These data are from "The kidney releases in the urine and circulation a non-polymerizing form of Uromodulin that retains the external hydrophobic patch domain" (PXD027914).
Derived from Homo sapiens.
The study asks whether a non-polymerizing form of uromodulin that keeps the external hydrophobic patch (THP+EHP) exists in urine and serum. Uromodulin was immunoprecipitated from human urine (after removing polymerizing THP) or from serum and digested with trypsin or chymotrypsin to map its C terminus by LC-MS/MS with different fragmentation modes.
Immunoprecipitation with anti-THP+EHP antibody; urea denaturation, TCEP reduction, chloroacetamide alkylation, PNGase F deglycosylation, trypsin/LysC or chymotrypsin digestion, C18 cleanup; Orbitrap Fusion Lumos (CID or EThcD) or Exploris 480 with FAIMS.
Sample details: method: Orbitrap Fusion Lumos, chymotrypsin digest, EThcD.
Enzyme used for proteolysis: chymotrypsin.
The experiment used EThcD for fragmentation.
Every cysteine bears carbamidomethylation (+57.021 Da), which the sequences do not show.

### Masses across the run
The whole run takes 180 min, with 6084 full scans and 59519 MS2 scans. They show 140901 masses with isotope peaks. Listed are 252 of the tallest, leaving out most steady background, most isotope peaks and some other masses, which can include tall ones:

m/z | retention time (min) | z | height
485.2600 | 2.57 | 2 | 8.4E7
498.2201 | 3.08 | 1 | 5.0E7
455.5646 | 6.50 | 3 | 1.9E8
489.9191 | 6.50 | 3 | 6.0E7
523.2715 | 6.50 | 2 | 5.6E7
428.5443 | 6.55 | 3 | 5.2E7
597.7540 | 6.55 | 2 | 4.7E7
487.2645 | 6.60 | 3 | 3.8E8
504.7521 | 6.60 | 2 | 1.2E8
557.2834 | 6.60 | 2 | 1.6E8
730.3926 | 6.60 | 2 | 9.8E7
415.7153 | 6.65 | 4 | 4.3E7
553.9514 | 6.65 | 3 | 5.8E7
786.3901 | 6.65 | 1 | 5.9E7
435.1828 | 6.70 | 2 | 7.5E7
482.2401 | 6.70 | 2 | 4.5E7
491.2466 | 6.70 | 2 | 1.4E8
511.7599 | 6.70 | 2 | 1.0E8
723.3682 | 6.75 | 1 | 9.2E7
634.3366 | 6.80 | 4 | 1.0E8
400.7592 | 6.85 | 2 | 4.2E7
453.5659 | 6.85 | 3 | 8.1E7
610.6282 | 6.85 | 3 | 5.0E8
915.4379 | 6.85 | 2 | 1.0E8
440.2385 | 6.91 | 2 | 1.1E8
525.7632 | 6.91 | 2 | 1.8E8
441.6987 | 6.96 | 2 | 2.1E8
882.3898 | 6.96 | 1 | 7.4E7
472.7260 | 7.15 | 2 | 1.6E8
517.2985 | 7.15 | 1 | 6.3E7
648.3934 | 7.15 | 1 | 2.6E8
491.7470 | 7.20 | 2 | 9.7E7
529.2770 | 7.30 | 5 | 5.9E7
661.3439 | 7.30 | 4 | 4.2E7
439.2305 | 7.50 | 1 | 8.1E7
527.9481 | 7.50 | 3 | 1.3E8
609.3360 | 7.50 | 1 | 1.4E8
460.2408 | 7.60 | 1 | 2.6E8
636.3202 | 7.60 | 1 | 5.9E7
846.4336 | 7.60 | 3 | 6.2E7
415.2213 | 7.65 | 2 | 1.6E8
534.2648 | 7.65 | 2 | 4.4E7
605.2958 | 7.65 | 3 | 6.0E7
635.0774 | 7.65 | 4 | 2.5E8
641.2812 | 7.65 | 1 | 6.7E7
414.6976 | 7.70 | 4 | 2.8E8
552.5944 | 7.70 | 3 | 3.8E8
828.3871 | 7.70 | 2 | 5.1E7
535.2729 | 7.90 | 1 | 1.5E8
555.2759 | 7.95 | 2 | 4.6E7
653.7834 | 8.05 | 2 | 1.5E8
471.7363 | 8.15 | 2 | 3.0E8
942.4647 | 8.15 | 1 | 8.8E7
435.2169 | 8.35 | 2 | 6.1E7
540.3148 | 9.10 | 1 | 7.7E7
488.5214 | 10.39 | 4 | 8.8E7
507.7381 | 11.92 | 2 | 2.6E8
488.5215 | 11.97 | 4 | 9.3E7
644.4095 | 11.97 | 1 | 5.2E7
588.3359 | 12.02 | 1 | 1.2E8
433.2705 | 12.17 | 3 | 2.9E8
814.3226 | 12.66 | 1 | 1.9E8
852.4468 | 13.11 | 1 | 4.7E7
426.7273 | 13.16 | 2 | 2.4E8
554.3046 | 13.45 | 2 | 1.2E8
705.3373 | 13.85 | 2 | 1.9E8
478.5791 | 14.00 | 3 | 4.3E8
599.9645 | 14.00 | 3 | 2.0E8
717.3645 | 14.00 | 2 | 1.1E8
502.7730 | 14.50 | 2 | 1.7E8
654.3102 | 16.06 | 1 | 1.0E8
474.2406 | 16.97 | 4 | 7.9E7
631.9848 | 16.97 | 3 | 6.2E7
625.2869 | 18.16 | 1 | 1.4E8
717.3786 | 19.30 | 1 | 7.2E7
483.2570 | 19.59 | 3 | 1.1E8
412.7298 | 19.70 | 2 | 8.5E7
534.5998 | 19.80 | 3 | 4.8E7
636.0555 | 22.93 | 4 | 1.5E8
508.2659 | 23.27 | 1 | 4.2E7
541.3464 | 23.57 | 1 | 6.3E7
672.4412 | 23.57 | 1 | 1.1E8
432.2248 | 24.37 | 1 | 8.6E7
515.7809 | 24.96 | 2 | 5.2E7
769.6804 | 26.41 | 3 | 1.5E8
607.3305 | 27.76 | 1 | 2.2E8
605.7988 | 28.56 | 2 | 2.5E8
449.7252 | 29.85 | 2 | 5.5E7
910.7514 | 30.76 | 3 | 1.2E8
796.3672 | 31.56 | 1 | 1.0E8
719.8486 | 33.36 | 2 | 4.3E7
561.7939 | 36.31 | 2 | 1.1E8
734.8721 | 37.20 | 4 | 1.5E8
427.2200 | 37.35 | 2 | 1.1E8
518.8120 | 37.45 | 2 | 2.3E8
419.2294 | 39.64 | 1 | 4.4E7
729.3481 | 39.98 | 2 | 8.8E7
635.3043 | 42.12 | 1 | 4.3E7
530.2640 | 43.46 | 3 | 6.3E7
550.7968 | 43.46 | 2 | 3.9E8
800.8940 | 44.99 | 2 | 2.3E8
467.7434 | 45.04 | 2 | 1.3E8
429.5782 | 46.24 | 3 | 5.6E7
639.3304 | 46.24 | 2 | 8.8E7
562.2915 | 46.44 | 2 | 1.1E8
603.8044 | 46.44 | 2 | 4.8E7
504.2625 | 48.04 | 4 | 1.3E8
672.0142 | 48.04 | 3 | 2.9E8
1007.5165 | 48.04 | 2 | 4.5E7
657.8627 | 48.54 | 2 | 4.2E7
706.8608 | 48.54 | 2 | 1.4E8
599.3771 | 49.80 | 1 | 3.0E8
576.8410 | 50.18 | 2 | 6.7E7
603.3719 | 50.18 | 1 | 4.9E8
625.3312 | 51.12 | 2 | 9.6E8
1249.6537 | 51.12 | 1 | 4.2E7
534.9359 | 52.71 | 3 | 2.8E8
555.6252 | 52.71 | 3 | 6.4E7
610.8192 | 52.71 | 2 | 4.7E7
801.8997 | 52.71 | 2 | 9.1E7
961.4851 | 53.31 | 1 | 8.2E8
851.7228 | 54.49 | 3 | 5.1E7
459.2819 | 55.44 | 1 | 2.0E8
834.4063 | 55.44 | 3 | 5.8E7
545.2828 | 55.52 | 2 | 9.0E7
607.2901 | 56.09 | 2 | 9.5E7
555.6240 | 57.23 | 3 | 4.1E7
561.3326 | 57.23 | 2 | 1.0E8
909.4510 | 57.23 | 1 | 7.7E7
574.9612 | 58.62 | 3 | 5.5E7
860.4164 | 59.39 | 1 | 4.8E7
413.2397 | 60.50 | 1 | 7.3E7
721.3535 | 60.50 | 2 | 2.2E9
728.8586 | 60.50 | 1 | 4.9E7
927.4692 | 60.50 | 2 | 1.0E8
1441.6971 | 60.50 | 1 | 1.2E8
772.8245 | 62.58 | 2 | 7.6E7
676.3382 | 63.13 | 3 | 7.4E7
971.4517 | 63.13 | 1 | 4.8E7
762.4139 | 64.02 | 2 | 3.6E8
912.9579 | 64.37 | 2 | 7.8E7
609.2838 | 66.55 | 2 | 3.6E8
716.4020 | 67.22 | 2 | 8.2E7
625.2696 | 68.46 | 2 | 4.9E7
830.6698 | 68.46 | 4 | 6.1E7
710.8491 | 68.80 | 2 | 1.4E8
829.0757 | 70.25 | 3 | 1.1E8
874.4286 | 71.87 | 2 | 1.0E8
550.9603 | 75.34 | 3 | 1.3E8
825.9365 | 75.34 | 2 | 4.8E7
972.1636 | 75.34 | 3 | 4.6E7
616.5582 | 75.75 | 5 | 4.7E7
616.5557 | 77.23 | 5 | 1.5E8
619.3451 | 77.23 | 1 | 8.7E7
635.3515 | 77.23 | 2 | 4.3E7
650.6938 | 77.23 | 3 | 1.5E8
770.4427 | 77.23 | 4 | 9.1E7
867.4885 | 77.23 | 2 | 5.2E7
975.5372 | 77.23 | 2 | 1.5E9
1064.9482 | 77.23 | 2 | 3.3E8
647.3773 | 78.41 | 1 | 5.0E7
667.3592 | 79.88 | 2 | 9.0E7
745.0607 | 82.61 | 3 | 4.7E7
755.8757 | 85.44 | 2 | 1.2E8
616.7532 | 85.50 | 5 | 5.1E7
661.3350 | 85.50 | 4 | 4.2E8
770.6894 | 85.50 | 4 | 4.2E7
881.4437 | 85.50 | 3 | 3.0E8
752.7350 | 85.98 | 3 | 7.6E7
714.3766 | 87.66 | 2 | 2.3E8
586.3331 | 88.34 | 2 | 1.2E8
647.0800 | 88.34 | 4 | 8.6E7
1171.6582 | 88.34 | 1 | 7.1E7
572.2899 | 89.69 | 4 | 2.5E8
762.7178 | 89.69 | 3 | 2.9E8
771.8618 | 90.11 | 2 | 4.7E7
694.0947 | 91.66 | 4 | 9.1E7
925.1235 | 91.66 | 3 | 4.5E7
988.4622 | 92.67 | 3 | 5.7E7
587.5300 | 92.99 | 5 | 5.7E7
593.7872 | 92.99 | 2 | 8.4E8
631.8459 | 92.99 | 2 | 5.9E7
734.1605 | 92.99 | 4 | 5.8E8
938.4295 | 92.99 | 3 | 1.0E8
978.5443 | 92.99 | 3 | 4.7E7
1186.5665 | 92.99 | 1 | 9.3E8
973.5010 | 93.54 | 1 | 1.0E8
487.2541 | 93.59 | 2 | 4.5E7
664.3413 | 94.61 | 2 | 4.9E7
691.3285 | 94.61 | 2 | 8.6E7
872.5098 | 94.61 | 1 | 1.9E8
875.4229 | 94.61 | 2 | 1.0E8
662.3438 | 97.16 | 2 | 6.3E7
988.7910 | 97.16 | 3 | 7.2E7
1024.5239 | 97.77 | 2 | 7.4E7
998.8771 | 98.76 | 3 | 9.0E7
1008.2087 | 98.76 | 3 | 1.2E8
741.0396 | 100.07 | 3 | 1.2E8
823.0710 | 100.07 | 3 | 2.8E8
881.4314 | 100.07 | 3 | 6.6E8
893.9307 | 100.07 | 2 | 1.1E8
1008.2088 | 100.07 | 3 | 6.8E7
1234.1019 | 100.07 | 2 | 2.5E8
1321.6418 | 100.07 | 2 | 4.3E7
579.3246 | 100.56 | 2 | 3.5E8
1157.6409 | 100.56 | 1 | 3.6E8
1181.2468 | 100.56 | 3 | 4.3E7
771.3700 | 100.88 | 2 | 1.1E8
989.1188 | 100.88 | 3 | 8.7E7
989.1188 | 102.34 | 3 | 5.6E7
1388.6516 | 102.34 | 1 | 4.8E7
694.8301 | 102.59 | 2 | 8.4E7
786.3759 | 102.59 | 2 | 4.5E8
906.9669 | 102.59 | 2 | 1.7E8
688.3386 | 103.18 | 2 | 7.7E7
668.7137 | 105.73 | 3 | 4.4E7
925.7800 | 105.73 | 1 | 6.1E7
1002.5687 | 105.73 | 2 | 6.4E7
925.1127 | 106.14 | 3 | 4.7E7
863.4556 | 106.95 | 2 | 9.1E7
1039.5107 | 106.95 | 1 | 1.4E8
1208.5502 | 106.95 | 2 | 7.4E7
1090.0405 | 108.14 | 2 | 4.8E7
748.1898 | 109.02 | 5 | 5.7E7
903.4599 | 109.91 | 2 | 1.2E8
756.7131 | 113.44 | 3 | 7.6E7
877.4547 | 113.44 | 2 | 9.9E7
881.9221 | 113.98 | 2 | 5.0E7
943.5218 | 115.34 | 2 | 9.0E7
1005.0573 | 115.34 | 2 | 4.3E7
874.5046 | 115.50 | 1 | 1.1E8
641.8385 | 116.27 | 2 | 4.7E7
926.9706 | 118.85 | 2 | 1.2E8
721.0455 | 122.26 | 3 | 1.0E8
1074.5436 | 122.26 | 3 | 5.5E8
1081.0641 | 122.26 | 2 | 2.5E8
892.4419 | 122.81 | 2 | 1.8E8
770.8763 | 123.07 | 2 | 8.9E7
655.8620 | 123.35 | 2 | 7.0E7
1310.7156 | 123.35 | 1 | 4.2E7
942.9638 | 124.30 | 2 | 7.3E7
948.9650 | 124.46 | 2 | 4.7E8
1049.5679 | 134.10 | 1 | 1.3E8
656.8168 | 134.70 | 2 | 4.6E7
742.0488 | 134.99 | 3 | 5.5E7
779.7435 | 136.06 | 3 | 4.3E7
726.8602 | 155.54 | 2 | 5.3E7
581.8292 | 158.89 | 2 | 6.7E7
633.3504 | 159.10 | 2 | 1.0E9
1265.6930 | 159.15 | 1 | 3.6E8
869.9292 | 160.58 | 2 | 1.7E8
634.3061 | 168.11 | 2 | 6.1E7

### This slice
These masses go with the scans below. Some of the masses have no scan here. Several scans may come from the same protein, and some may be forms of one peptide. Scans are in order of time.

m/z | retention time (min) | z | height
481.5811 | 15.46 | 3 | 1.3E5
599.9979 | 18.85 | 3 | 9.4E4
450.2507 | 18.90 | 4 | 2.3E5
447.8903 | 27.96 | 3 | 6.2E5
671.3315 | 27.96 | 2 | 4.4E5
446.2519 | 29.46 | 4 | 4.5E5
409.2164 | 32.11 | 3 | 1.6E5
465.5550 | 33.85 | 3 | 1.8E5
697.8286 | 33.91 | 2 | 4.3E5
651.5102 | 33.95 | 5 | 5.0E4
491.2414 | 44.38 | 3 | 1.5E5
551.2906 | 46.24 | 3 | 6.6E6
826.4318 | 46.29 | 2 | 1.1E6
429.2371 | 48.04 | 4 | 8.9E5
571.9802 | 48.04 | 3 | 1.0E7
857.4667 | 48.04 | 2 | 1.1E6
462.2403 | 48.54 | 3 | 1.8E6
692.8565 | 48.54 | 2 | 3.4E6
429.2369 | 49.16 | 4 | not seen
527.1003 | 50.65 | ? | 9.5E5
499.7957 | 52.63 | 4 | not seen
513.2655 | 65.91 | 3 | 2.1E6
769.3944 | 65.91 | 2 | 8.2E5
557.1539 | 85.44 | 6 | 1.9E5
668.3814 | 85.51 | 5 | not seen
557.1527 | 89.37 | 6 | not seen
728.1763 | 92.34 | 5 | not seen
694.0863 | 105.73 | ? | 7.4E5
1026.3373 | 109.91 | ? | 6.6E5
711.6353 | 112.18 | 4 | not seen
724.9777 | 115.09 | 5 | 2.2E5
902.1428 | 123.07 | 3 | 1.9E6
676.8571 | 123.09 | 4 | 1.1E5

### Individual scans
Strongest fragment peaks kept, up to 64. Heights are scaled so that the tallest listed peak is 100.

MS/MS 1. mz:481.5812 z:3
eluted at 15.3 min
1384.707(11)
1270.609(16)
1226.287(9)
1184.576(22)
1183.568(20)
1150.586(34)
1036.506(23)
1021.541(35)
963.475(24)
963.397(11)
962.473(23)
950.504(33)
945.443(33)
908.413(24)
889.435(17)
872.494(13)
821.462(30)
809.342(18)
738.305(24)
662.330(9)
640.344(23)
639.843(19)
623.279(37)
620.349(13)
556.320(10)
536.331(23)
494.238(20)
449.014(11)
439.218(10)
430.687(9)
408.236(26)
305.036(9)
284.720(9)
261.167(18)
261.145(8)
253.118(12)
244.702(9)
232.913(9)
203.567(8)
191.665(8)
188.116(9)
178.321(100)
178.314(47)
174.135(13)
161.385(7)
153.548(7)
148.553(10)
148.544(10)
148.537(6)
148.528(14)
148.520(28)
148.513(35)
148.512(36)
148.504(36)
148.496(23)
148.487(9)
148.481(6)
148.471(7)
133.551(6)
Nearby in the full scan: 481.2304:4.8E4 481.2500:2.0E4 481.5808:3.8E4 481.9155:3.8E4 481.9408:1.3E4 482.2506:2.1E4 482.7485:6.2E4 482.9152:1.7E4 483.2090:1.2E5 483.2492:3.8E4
Peptide: RSFKVADEAEKY
Assignment confidence: 99%
From: Ficolin-2 (FCN2, Q15485)
Ions assigned: 439.218 y3 | 494.238 z4 | 623.279 z5 | 738.305 z6 | 809.342 z7 | 908.413 z8 | 1036.506 z9 | 1183.568 z10 | 1270.609 z11 | 174.135 c1 | 261.167 c2 | 408.236 c3 | 536.331 c4 | 821.462 c7 | 950.504 c8 | 1021.541 c9 | 1150.586 c10 | 639.843 c11^2+ | 1184.576 z10+1 | 640.344 c11^2+ 13C

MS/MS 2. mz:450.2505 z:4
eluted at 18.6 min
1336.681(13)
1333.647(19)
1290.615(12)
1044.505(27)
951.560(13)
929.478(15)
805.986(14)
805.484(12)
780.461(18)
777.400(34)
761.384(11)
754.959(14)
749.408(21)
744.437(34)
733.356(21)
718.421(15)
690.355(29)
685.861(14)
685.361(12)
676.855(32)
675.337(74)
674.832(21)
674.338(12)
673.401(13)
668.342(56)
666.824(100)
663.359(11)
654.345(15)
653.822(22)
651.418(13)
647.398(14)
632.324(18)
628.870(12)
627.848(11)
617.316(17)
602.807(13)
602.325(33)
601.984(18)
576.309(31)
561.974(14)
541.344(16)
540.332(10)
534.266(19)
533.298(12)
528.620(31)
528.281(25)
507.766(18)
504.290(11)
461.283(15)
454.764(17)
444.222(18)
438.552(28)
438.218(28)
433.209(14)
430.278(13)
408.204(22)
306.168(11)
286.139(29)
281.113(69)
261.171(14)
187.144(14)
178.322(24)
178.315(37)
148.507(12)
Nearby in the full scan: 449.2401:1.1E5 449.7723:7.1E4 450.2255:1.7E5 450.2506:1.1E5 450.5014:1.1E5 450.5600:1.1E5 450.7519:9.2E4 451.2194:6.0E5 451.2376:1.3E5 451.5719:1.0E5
Peptide: TIPPPKEQM[Oxidation]AKDKVSL
Assignment confidence: 99%
Ions assigned: 528.620 y14^3+ | 430.278 z4 | 673.401 z6 | 744.437 z7 | 651.418 c6 | 780.461 c7 | 454.764 c8^2+ | 528.281 c9^2+ | 627.848 c11^2+ | 685.361 c12^2+ | 749.408 c13^2+ | 561.974 c15^3+ | 187.144 a2 | 685.861 c12^2+ 13C

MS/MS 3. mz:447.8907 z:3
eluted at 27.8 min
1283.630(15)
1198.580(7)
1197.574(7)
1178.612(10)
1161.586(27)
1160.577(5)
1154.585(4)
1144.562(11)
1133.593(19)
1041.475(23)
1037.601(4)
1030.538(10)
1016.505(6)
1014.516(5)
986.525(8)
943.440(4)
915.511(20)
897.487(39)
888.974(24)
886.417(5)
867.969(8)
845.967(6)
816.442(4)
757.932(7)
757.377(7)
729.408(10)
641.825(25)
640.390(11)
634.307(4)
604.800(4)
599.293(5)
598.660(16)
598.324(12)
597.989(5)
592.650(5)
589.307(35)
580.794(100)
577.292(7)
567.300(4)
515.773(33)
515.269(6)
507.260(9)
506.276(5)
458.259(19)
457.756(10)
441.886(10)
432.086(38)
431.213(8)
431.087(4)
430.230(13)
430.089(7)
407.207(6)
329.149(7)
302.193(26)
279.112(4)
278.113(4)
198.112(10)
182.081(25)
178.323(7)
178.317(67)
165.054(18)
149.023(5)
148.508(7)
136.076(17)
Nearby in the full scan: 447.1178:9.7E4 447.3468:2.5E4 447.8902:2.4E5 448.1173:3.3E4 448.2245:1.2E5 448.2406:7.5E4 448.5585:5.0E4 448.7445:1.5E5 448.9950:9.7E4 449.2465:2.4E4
Peptide: QRRVDGSVDFY
Assignment confidence: 99%
From: Ficolin-2 (FCN2, Q15485)
Ions assigned: 182.081 y1 | 329.149 y2 | 1041.475 z9 | 1197.574 z10 | 599.293 z10^2+ | 507.260 b9^2+ | 1160.577 b10 | 580.794 b10^2+ | 302.193 c2 | 729.408 c6 | 816.442 c7 | 915.511 c8 | 458.259 c8^2+ | 1030.538 c9 | 515.773 c9^2+ | 589.307 c10^2+ | 1198.580 z10+1 | 441.886 prec-18^3+ | 136.076 imm(Y)

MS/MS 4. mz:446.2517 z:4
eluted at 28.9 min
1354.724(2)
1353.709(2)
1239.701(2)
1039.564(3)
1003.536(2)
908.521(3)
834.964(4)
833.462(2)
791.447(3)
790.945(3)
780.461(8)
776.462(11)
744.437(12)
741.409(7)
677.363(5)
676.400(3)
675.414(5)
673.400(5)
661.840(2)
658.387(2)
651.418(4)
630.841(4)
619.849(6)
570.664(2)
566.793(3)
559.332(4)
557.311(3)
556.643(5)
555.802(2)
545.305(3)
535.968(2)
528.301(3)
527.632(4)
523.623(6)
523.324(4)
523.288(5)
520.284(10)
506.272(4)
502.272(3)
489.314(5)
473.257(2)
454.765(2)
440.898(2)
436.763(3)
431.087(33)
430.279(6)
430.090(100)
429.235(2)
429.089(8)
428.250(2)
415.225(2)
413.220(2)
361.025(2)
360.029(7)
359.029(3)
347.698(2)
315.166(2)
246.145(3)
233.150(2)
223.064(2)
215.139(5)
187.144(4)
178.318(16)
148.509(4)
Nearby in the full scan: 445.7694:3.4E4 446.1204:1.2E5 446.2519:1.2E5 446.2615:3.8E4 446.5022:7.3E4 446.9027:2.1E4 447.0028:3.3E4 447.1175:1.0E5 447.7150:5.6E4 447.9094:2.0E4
Against scan 2, this peptide measures about 16.00 Da lighter. Shared peaks include that scan's c6, c7, c8^2+, z4, z6 and z7. Moved by the same mass, divided by the ion's charge: scan 2's c9^2+ to 520.284, c11^2+ to 619.849, c12^2+ to 677.363, c13^2+ to 741.409, c15^3+ to 556.643.
Peptide: TIPPPKEQMAKDKVSL
Assignment confidence: 99%
Ions assigned: 523.288 y14^3+ | 430.279 z4 | 545.305 z5 | 673.400 z6 | 744.437 z7 | 1003.536 z9 | 502.272 z9^2+ | 566.793 z10^2+ | 630.841 z11^2+ | 215.139 b2 | 523.324 c5 | 651.418 c6 | 780.461 c7 | 908.521 c8 | 454.765 c8^2+ | 1039.564 c9 | 520.284 c9^2+ | 555.802 c10^2+ | 619.849 c11^2+ | 1353.709 c12 | 677.363 c12^2+ | 741.409 c13^2+ | 790.945 c14^2+ | 527.632 c14^3+ | 556.643 c15^3+ | 187.144 a2 | 315.166 AKD internal | 523.623 y14^3+ 13C | 791.447 c14^2+ 13C

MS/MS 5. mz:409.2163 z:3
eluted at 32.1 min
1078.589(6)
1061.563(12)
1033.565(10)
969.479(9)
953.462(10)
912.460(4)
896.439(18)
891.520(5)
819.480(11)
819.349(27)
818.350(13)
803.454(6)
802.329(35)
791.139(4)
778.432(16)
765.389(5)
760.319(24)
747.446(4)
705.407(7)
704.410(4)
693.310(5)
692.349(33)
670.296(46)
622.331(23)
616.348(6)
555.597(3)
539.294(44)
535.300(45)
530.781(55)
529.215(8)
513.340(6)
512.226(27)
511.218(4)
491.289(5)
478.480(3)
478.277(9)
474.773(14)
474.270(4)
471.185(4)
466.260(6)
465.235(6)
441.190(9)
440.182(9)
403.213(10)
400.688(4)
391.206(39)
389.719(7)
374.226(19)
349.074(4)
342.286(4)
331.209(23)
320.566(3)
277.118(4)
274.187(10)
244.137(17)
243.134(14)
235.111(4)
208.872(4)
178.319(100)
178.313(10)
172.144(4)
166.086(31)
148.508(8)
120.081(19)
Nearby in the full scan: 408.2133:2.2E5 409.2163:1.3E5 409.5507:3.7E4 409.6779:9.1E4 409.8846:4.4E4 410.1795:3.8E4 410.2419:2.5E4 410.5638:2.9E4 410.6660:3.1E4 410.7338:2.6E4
Peptide: KQGFGSRLGEF
Assignment confidence: 99%
From: Ficolin-2 (FCN2, Q15485)
Ions assigned: 166.086 y1 | 465.235 y4 | 765.389 y7 | 912.460 y8 | 969.479 y9 | 692.349 z6 | 896.439 z8 | 953.462 z9 | 466.260 b9^2+ | 530.781 b10^2+ | 274.187 c2 | 331.209 c3 | 478.277 c4 | 535.300 c5 | 622.331 c6 | 778.432 c7 | 389.719 c7^2+ | 891.520 c8 | 474.773 c9^2+ | 539.294 c10^2+ | 277.118 y2-18 | 120.081 b2-18^2+ | 403.213 prec-18^3+

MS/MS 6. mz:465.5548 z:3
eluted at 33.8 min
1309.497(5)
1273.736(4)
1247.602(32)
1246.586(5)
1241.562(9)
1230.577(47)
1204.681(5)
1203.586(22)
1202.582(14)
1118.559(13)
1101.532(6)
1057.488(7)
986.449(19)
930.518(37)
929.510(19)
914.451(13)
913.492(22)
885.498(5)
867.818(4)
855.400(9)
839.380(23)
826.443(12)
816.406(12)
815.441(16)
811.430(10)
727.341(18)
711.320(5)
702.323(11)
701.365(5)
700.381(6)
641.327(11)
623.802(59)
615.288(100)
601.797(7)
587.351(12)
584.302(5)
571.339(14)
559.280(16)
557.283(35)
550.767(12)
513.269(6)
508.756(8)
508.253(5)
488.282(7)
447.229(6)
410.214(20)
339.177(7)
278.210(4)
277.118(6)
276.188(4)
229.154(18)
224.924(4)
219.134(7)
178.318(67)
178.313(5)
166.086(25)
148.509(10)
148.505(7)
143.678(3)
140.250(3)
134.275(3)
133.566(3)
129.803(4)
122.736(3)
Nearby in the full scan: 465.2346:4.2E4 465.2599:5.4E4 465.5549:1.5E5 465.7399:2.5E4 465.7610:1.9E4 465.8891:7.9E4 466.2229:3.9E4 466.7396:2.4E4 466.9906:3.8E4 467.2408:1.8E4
Peptide: HSPAFQHPPTEF
Assignment confidence: 99%
From: Clusterin (CLU, P10909)
Ions assigned: 166.086 y1 | 727.341 y6 | 855.400 y7 | 711.320 z6 | 839.380 z7 | 986.449 z8 | 1057.488 z9 | 1241.562 z11 | 550.767 b10^2+ | 615.288 b11^2+ | 339.177 c3 | 410.214 c4 | 557.283 c5 | 508.756 c9^2+ | 559.280 c10^2+ | 1246.586 c11 | 623.802 c11^2+ | 277.118 y2-18

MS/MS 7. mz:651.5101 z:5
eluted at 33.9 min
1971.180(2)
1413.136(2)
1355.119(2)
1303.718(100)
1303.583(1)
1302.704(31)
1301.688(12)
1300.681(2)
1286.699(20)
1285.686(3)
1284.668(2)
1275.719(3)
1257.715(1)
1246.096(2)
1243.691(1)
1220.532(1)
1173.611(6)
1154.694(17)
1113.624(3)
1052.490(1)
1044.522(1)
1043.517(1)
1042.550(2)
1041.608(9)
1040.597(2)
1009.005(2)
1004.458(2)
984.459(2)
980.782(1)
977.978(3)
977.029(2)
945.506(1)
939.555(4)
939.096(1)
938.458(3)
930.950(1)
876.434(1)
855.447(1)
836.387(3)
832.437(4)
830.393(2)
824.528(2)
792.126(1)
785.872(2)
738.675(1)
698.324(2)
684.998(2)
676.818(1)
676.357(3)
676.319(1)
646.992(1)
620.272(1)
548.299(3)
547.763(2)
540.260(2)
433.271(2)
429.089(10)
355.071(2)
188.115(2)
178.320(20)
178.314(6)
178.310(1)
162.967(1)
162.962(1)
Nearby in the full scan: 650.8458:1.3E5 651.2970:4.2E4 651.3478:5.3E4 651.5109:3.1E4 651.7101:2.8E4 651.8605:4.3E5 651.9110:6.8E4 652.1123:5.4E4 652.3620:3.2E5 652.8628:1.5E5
Peptide: RMKDQCDKCREILSVDCSTNNPSQAKL
Assignment confidence: 90%
From: Clusterin (CLU, P10909)
Ions assigned: 938.458 y17^2+ | 855.447 z8 | 1043.517 z10 | 433.271 c3 | 548.299 c4 | 676.357 c5 | 836.387 c6 | 540.260 c8^2+ | 620.272 c9^2+ | 698.324 c10^2+ | 980.782 c24^3+ | 1004.458 c25^3+ | 1044.522 z10 13C

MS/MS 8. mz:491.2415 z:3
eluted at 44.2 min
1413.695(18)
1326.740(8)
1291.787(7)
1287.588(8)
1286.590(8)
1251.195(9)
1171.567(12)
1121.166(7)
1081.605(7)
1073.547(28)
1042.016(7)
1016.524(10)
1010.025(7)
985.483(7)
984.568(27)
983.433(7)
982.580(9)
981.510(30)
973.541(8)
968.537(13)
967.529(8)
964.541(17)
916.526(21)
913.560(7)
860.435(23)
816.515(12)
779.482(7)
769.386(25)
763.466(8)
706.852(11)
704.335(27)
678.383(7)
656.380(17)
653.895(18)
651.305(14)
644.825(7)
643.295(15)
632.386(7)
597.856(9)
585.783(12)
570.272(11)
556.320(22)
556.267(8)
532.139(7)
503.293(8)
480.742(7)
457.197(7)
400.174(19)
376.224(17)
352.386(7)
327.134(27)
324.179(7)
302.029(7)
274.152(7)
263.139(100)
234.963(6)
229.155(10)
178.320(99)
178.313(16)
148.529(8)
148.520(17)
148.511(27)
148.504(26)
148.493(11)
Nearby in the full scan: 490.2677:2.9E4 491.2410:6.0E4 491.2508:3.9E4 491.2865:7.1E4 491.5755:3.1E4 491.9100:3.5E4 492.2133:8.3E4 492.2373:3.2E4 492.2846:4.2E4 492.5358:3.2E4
Peptide: GIDWASGRGVGHPY
Assignment confidence: 99%
From: Ficolin-3 (FCN3, O75636)
Ions assigned: 651.305 y12^2+ | 400.174 z3 | 457.197 z4 | 556.267 z5 | 769.386 z7 | 585.783 z11^2+ | 643.295 z12^2+ | 704.335 c7 | 860.435 c8 | 1016.524 c10 | 1073.547 c11 | 985.483 z10+1 | 1171.567 z11+1 | 1286.590 z12+1 | 1287.588 z12+1 13C

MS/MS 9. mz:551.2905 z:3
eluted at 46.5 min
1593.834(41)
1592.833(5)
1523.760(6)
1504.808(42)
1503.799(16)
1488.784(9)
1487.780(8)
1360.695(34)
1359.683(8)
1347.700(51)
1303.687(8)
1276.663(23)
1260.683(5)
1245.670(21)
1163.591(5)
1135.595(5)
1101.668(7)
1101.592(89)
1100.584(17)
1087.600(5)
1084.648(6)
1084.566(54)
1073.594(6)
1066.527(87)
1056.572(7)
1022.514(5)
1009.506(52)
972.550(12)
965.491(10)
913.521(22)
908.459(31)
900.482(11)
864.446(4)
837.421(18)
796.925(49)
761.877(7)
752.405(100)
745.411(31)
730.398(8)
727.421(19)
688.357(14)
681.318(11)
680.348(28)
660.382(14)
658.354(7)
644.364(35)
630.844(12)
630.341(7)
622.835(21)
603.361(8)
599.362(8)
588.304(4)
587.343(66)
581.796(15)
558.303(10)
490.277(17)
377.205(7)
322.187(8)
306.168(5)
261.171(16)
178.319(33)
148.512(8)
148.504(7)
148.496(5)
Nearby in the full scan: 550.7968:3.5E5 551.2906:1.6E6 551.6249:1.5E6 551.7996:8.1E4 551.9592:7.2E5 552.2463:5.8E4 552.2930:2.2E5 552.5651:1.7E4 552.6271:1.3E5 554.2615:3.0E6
Peptide: IYDASNRATGIPARF
Assignment confidence: 99%
From: Immunoglobulin kappa variable 3-11 (IGKV3-11, P04433) (or a close relative)
Ions assigned: 322.187 y2 | 490.277 y4 | 603.361 y5 | 660.382 y6 | 1260.683 y12 | 630.844 y12^2+ | 688.357 y13^2+ | 306.168 z2 | 377.205 z3 | 587.343 z5 | 644.364 z6 | 745.411 z7 | 972.550 z9 | 622.835 z12^2+ | 1359.683 z13 | 680.348 z13^2+ | 761.877 z14^2+ | 581.796 b11^2+ | 681.318 c6 | 837.421 c7 | 908.459 c8 | 1009.506 c9 | 1066.527 c10 | 1276.663 c12 | 1347.700 c13 | 1503.799 c14 | 752.405 c14^2+ | 1087.600 z10+1 | 1245.670 z12+1 | 1360.695 z13+1 | 1523.760 z14+1

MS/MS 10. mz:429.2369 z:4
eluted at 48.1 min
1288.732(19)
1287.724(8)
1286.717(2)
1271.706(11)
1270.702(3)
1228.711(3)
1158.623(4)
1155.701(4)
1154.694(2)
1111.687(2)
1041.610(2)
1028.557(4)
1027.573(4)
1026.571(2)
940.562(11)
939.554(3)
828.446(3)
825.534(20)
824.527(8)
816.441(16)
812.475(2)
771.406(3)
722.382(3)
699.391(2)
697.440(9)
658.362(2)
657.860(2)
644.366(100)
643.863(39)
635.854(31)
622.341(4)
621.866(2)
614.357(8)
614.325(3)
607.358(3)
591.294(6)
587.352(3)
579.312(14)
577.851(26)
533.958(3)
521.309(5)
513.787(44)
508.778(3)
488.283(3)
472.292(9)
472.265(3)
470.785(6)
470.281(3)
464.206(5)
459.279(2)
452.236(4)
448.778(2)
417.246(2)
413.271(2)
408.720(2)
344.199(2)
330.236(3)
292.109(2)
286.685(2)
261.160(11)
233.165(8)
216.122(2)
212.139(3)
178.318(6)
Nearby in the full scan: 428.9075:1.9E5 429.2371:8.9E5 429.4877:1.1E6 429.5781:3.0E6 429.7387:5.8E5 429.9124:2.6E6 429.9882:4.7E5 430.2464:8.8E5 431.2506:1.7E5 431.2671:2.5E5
Peptide: RRELDESLQVAERL
Assignment confidence: 99%
From: Clusterin (CLU, P10909)
Ions assigned: 417.246 y3 | 488.283 y4 | 587.352 y5 | 472.265 z4 | 699.391 z6 | 812.475 z7 | 1028.557 z9 | 771.406 z13^2+ | 330.236 c2 | 459.279 c3 | 286.685 c4^2+ | 344.199 c5^2+ | 816.441 c6 | 408.720 c6^2+ | 452.236 c7^2+ | 508.778 c8^2+ | 622.341 c10^2+ | 657.860 c11^2+ | 722.382 c12^2+ | 533.958 c13^3+ | 513.787 y9-18^2+ | 658.362 c11^2+ 13C

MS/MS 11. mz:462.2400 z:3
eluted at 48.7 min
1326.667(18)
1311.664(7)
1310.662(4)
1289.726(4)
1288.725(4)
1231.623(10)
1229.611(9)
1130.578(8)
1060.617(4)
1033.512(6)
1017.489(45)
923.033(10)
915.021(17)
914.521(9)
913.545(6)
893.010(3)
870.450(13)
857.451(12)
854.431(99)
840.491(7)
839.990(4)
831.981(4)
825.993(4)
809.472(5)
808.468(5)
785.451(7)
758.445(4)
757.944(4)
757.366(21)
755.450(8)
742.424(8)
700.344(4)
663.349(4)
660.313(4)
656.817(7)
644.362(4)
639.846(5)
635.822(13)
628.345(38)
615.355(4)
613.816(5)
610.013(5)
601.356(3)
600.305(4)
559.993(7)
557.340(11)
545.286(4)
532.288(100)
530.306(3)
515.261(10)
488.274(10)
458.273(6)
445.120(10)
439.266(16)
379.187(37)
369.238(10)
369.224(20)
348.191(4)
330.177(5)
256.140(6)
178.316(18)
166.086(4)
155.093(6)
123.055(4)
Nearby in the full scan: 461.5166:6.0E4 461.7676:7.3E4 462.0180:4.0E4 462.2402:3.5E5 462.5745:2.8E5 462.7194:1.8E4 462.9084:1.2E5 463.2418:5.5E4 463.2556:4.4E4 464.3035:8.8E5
Peptide: HTIYLPDCRPL
Assignment confidence: 99%
From: Ficolin-2 (FCN2, Q15485) (or a close relative)
Ions assigned: 545.286 y4 | 660.313 y5 | 757.366 y6 | 379.187 y6^2+ | 870.450 y7 | 1033.512 y8 | 369.238 z3 | 854.431 z7 | 1130.578 z9 | 1231.623 z10 | 515.261 b4 | 628.345 b5 | 155.093 c1 | 256.140 c2 | 369.224 c3 | 532.288 c4 | 742.424 c6 | 857.451 c7 | 1017.489 c8 | 635.822 c10^2+ | 644.362 c5-1

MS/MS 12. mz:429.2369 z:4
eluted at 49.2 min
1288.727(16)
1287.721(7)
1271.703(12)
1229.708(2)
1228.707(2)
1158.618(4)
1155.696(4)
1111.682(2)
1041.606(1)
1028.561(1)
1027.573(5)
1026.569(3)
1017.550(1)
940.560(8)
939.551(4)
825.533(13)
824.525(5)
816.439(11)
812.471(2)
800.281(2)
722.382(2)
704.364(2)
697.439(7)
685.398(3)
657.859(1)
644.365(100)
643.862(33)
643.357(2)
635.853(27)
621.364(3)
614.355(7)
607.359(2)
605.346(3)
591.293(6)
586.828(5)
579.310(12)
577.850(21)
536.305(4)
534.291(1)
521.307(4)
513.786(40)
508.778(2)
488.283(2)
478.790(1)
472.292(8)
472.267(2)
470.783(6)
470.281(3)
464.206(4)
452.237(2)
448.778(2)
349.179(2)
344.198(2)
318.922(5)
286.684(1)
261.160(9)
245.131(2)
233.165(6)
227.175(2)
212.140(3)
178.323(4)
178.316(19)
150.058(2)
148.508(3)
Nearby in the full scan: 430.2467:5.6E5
The same precursor as scan 10. Shared peaks include that scan's c7^2+, c8^2+, c11^2+, c12^2+, y4, z4, z7 and z9.
Peptide: RRELDESLQVAERL
Assignment confidence: 95%
From: Clusterin (CLU, P10909)
Ions assigned: 488.283 y4 | 472.267 z4 | 812.471 z7 | 1028.561 z9 | 286.684 c4^2+ | 344.198 c5^2+ | 816.439 c6 | 452.237 c7^2+ | 508.778 c8^2+ | 657.859 c11^2+ | 722.382 c12^2+ | 1026.569 y9-18 | 513.786 y9-18^2+

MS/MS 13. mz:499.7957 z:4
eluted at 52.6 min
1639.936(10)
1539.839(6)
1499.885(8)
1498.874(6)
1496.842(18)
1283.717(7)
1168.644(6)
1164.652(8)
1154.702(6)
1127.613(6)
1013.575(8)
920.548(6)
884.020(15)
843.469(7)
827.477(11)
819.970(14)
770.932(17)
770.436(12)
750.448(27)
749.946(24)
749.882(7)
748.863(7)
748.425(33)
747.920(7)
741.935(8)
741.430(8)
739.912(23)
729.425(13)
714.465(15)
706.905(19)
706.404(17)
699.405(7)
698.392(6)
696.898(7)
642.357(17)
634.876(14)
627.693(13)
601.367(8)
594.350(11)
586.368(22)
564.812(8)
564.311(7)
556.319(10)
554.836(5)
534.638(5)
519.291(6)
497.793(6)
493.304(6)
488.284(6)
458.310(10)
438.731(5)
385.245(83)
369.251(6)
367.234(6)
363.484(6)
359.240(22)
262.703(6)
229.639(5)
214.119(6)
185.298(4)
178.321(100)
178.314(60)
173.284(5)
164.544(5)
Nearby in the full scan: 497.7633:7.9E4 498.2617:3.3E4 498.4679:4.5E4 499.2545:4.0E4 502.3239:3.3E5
Peptide: VNKEIQNAVNGVKQIKTL
Assignment confidence: 99%
From: Clusterin (CLU, P10909)
Ions assigned: 367.234 y10^3+ | 458.310 z4 | 586.368 z5 | 714.465 z6 | 1154.702 z11 | 634.876 z12^2+ | 819.970 z15^2+ | 884.020 z16^2+ | 627.693 z17^3+ | 214.119 b2 | 359.240 c3 | 488.284 c4 | 601.367 c5 | 729.425 c6 | 843.469 c7 | 1013.575 c9 | 1127.613 c10 | 564.311 c10^2+ | 1283.717 c12 | 642.357 c12^2+ | 706.404 c13^2+ | 770.436 c14^2+ | 594.350 c16^3+ | 1639.936 z15+1 | 564.812 c10^2+ 13C | 706.905 c13^2+ 13C | 770.932 c14^2+ 13C

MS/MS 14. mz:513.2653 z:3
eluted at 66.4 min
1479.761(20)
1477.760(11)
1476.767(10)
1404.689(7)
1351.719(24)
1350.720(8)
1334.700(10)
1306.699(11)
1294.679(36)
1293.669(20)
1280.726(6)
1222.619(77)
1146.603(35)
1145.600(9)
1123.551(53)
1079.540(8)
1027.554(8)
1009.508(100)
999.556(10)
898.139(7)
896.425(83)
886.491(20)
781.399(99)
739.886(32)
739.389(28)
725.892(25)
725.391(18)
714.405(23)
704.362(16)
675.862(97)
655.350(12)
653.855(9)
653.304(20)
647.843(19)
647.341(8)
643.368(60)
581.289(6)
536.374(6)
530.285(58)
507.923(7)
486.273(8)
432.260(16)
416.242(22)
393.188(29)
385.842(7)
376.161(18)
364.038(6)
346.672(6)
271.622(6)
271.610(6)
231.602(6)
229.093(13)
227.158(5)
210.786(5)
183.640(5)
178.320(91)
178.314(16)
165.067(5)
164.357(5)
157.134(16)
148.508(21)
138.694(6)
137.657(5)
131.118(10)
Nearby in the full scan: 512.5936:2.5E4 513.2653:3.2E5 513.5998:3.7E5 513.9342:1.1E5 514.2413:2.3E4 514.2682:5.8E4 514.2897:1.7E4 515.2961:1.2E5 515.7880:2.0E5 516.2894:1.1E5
Peptide: NNFYPKDINVKW
Assignment confidence: 99%
Ions assigned: 432.260 y3 | 999.556 y8 | 655.350 y10^2+ | 416.242 z3 | 530.285 z4 | 643.368 z5 | 886.491 z7 | 1146.603 z9 | 1293.669 z10 | 647.341 z10^2+ | 704.362 z11^2+ | 229.093 b2 | 376.161 b3 | 393.188 c3 | 653.304 c5 | 781.399 c6 | 896.425 c7 | 1009.508 c8 | 1123.551 c9 | 1222.619 c10 | 1350.720 c11 | 675.862 c11^2+ | 1145.600 y9-17 | 1294.679 z10+1

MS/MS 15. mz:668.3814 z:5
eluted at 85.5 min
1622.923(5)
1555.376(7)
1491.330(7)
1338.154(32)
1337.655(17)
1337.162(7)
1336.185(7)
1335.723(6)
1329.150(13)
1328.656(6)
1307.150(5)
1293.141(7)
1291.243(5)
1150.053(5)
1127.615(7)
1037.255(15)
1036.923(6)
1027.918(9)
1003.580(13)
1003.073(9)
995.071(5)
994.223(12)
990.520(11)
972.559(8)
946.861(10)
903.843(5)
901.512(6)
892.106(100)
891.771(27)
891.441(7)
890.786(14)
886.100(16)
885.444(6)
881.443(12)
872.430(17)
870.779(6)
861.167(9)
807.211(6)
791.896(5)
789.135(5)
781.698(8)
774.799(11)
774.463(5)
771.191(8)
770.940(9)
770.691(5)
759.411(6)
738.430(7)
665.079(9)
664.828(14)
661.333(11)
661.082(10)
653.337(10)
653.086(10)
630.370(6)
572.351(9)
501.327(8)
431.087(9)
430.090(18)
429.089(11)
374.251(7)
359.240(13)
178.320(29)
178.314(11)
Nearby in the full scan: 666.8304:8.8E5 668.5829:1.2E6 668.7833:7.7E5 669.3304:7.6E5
Peptide: VNKEIQNAVNGVKQIKTLIEKTNEERKTL
Assignment confidence: 90%
From: Clusterin (CLU, P10909)
Ions assigned: 990.520 y8 | 972.559 y16^2+ | 501.327 z4 | 630.370 z5 | 759.411 z6 | 994.223 z26^3+ | 1036.923 z27^3+ | 359.240 c3 | 1127.615 c10 | 789.135 c21^3+ | 903.843 c24^3+ | 946.861 c25^3+ | 1037.255 z27^3+ 13C

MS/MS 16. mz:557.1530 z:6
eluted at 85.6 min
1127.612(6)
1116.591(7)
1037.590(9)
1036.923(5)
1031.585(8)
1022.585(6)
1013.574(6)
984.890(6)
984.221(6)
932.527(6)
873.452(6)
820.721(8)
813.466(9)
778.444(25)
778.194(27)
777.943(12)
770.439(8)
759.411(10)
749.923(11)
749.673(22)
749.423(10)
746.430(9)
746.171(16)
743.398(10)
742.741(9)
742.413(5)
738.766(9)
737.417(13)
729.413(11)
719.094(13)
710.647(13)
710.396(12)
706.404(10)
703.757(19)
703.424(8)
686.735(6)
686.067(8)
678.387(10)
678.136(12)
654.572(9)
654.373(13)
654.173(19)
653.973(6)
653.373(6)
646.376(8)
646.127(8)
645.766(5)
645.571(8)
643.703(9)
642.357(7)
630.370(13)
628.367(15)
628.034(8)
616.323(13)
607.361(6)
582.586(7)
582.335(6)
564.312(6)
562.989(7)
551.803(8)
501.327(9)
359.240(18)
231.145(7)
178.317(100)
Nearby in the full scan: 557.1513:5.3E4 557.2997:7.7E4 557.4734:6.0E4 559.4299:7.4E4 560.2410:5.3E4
Same neutral mass as scan 15, in a different charge state and at about the same time. Recurring here: scan 15's c3, c10, z4, z5, z6 and z27^3+.
Peptide: VNKEIQNAVNGVKQIKTLIEKTNEERKTL
Assignment confidence: 99%
From: Clusterin (CLU, P10909)
Ions assigned: 737.417 y12^2+ | 501.327 z4 | 630.370 z5 | 759.411 z6 | 873.452 z7 | 551.803 z9^2+ | 616.323 z10^2+ | 562.989 z14^3+ | 686.067 z17^3+ | 719.094 z18^3+ | 1036.923 z27^3+ | 231.145 c2 | 359.240 c3 | 1013.574 c9 | 1127.612 c10 | 564.312 c10^2+ | 642.357 c12^2+ | 706.404 c13^2+ | 770.439 c14^2+ | 628.034 c17^3+ | 703.424 c19^3+ | 746.430 c20^3+ | 628.367 c17^3+ 13C | 703.757 c19^3+ 13C

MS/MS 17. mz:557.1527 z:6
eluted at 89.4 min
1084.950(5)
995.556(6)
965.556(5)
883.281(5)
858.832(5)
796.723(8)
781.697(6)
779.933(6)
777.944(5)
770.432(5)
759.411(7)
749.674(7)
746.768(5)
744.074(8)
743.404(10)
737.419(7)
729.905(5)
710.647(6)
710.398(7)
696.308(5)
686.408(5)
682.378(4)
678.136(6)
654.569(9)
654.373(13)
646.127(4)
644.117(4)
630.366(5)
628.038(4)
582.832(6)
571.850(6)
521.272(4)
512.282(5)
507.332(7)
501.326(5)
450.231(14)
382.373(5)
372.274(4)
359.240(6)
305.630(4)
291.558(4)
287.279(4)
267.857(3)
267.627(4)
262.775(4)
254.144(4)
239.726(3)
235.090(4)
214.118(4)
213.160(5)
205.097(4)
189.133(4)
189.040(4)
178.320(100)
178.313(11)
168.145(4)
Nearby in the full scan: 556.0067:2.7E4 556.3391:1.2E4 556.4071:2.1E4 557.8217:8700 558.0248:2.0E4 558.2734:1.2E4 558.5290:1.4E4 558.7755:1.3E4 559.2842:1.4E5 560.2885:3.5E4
Same precursor as scan 16, but 4 min later. Recurring here: that scan's c3, c14^2+, c17^3+, y12^2+, z4, z5 and z6.
Peptide: VNKEIQNAVNGVKQIKTLIEKTNEERKTL
Assignment confidence: 90%
From: Clusterin (CLU, P10909)
Ions assigned: 737.419 y12^2+ | 501.326 z4 | 630.366 z5 | 759.411 z6 | 779.933 z13^2+ | 214.118 b2 | 359.240 c3 | 770.432 c14^2+ | 628.038 c17^3+

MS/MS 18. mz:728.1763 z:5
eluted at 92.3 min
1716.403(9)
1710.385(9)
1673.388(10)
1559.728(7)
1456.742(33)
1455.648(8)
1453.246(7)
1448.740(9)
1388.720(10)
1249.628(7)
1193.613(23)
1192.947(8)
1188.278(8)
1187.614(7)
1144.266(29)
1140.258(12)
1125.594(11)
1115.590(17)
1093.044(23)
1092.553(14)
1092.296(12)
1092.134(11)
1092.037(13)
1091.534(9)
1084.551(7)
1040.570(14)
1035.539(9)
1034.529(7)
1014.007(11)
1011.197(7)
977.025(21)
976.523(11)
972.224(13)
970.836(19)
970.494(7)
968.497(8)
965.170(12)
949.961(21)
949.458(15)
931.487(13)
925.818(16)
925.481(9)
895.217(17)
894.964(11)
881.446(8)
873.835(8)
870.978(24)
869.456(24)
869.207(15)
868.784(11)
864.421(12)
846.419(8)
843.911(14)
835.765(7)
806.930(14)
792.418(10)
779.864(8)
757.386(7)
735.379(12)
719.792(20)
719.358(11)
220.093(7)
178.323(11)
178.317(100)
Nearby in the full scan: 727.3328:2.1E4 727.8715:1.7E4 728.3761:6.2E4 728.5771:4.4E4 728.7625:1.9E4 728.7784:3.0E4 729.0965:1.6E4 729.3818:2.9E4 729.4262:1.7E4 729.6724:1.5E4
Peptide: DSDPITVTVPVEVSRKNPKFM[Oxidation]ETVAEKALQEY
Assignment confidence: 90%
From: Clusterin (CLU, P10909)
Ions assigned: 735.379 z6 | 864.421 z7 | 1034.529 z9 | 779.864 z13^2+ | 843.911 z14^2+ | 949.458 z16^2+ | 931.487 z24^3+ | 965.170 z25^3+ | 1140.258 z30^3+ | 220.093 c2 | 846.419 c8 | 1456.742 c14 | 806.930 c15^2+ | 870.978 c16^2+ | 976.523 c18^2+ | 1040.570 c19^2+ | 1187.614 c21^2+ | 868.784 c23^3+ | 925.481 c25^3+ | 968.497 c26^3+ | 1011.197 c27^3+ | 1035.539 z9+1 | 1559.728 z13+1 | 925.818 c25^3+ 13C | 949.961 z16^2+ 13C | 977.025 c18^2+ 13C

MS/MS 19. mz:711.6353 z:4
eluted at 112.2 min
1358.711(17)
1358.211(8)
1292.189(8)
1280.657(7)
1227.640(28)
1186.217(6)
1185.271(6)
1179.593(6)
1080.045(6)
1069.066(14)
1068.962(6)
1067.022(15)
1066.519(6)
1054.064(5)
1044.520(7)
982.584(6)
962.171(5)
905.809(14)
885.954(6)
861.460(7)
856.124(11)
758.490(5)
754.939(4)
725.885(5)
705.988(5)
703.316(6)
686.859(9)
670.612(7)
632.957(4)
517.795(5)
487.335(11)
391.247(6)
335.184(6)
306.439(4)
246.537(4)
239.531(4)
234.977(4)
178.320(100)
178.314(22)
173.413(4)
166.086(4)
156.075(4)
Peptide: LRVTTVASHTSDSDVPSGVTEVVVKLF
Assignment confidence: 90%
From: Clusterin (CLU, P10909)
Ions assigned: 166.086 y1 | 391.247 z3 | 1179.593 z23^2+ | 487.335 c4 | 758.490 c7 | 982.584 c9 | 686.859 c13^2+ | 885.954 c17^2+ | 1227.640 c24^2+ | 861.460 c25^3+

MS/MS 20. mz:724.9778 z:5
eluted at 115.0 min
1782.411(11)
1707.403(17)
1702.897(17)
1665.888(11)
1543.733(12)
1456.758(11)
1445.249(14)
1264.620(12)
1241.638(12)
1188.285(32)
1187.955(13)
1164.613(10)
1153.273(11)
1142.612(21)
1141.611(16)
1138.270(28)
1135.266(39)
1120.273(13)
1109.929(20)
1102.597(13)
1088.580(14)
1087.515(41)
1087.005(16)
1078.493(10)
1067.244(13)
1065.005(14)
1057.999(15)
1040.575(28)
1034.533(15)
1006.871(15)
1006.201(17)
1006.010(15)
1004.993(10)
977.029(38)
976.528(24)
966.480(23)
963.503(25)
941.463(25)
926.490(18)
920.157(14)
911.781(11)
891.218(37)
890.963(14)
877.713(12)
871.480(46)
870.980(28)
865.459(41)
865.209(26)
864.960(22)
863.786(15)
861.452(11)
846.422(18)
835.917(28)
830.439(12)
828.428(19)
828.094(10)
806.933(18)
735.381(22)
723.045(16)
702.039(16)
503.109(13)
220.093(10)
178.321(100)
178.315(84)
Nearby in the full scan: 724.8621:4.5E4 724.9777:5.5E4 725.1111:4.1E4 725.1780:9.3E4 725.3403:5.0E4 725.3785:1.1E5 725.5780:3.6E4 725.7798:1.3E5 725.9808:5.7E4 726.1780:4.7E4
Against scan 18, this peptide measures about 15.99 Da lighter. Shared peaks include that scan's c8, c14, c15^2+, c16^2+, c18^2+, c19^2+, z6 and z9. Moved by the same mass, divided by the ion's charge: that scan's c25^3+ to 920.157, z14^2+ to 835.917, z16^2+ to 941.463.
Peptide: DSDPITVTVPVEVSRKNPKFMETVAEKALQEY
Assignment confidence: 90%
From: Clusterin (CLU, P10909)
Ions assigned: 735.381 z6 | 1034.533 z9 | 1264.620 z11 | 835.917 z14^2+ | 941.463 z16^2+ | 220.093 c2 | 846.422 c8 | 1141.611 c11 | 1456.758 c14 | 806.933 c15^2+ | 870.980 c16^2+ | 976.528 c18^2+ | 1040.575 c19^2+ | 920.157 c25^3+ | 1067.244 c29^3+ | 1109.929 c30^3+ | 1543.733 z13+1 | 871.480 c16^2+ 13C | 977.029 c18^2+ 13C | 1142.612 c11 13C

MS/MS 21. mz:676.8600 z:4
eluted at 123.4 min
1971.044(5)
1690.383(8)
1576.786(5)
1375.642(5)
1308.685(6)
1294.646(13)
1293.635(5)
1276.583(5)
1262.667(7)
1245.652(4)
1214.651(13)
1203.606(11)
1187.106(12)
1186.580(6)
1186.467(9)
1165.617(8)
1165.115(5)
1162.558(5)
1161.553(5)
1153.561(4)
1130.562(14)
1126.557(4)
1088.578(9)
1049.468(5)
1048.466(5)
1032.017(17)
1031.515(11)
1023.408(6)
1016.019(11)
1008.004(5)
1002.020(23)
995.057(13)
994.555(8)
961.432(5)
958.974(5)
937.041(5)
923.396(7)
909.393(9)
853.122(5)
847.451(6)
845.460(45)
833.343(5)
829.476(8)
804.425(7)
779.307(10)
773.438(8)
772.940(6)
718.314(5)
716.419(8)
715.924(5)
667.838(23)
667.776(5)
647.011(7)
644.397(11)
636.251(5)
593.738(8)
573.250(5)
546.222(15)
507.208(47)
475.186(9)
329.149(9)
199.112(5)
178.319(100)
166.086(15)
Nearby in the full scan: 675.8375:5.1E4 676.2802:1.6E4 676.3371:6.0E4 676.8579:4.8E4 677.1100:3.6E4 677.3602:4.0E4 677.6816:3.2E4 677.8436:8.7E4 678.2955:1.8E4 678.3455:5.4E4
Peptide: TITLTPKVTCVVVDISKDDPEVQF
Assignment confidence: 99%
Ions assigned: 166.086 y1 | 1245.652 y22^2+ | 718.314 z6 | 833.343 z7 | 961.432 z8 | 1048.466 z9 | 1161.553 z10 | 1276.583 z11 | 1375.642 z12 | 1031.515 z18^2+ | 1130.562 z20^2+ | 1187.106 z21^2+ | 804.425 b22^3+ | 644.397 c6 | 772.940 c14^2+ | 829.476 c15^2+ | 937.041 c17^2+ | 994.555 c18^2+ | 1165.115 c21^2+ | 1214.651 c22^2+ | 1049.468 z9+1 | 1162.558 z10+1 | 773.438 c14^2+ 13C | 995.057 c18^2+ 13C | 1032.017 z18^2+ 13C | 1165.617 c21^2+ 13C

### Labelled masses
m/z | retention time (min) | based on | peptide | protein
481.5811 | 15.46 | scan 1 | RSFKVADEAEKY | FCN2
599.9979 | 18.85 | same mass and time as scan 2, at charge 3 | TIPPPKEQM[Oxidation]AKDKVSL | -
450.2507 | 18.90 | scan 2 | TIPPPKEQM[Oxidation]AKDKVSL | -
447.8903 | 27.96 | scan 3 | QRRVDGSVDFY | FCN2
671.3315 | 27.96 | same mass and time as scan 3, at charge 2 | QRRVDGSVDFY | FCN2
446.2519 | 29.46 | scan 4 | TIPPPKEQMAKDKVSL | -
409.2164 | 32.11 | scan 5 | KQGFGSRLGEF | FCN2
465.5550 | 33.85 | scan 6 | HSPAFQHPPTEF | CLU
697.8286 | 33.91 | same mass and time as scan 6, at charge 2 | HSPAFQHPPTEF | CLU
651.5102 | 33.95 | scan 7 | RMKDQCDKCREILSVDCSTNNPSQAKL | CLU
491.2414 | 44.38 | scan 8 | GIDWASGRGVGHPY | FCN3
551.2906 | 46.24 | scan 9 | IYDASNRATGIPARF | IGKV3-11 (or a close relative)
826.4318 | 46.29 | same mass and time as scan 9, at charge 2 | IYDASNRATGIPARF | IGKV3-11 (or a close relative)
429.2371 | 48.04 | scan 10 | RRELDESLQVAERL | CLU
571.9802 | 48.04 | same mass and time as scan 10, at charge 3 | RRELDESLQVAERL | CLU
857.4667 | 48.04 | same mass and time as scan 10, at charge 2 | RRELDESLQVAERL | CLU
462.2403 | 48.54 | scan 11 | HTIYLPDCRPL | FCN2 (or a close relative)
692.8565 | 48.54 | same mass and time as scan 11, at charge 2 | HTIYLPDCRPL | FCN2 (or a close relative)
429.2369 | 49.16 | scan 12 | RRELDESLQVAERL | CLU
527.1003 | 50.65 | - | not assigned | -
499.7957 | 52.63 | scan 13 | VNKEIQNAVNGVKQIKTL | CLU
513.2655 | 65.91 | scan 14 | NNFYPKDINVKW | -
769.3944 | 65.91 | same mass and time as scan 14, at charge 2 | NNFYPKDINVKW | -
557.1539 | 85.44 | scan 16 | VNKEIQNAVNGVKQIKTLIEKTNEERKTL | CLU
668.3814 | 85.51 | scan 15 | VNKEIQNAVNGVKQIKTLIEKTNEERKTL | CLU
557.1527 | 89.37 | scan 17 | VNKEIQNAVNGVKQIKTLIEKTNEERKTL | CLU
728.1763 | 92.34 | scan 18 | DSDPITVTVPVEVSRKNPKFM[Oxidation]ETVAEKALQEY | CLU
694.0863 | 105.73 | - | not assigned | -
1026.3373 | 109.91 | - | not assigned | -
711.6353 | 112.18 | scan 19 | LRVTTVASHTSDSDVPSGVTEVVVKLF | CLU
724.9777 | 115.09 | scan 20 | DSDPITVTVPVEVSRKNPKFMETVAEKALQEY | CLU
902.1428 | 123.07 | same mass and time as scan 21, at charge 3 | TITLTPKVTCVVVDISKDDPEVQF | -
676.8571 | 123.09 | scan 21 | TITLTPKVTCVVVDISKDDPEVQF | -

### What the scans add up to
- Scans 1, 3, 5 and 11: 4 peptides of Ficolin-2 (FCN2, Q15485). These scans cover residues 119-129, 146-156, 163-173 and 208-219 of its 313 residues. 1 of the peptides could also come from a close relative.
- Scans 6, 7, 10, 12, 13, 15, 16, 17, 18, 19 and 20: 7 peptides of Clusterin (CLU, P10909). These scans cover residues 42-70, 263-274, 297-337 and 384-442 of its 449 residues.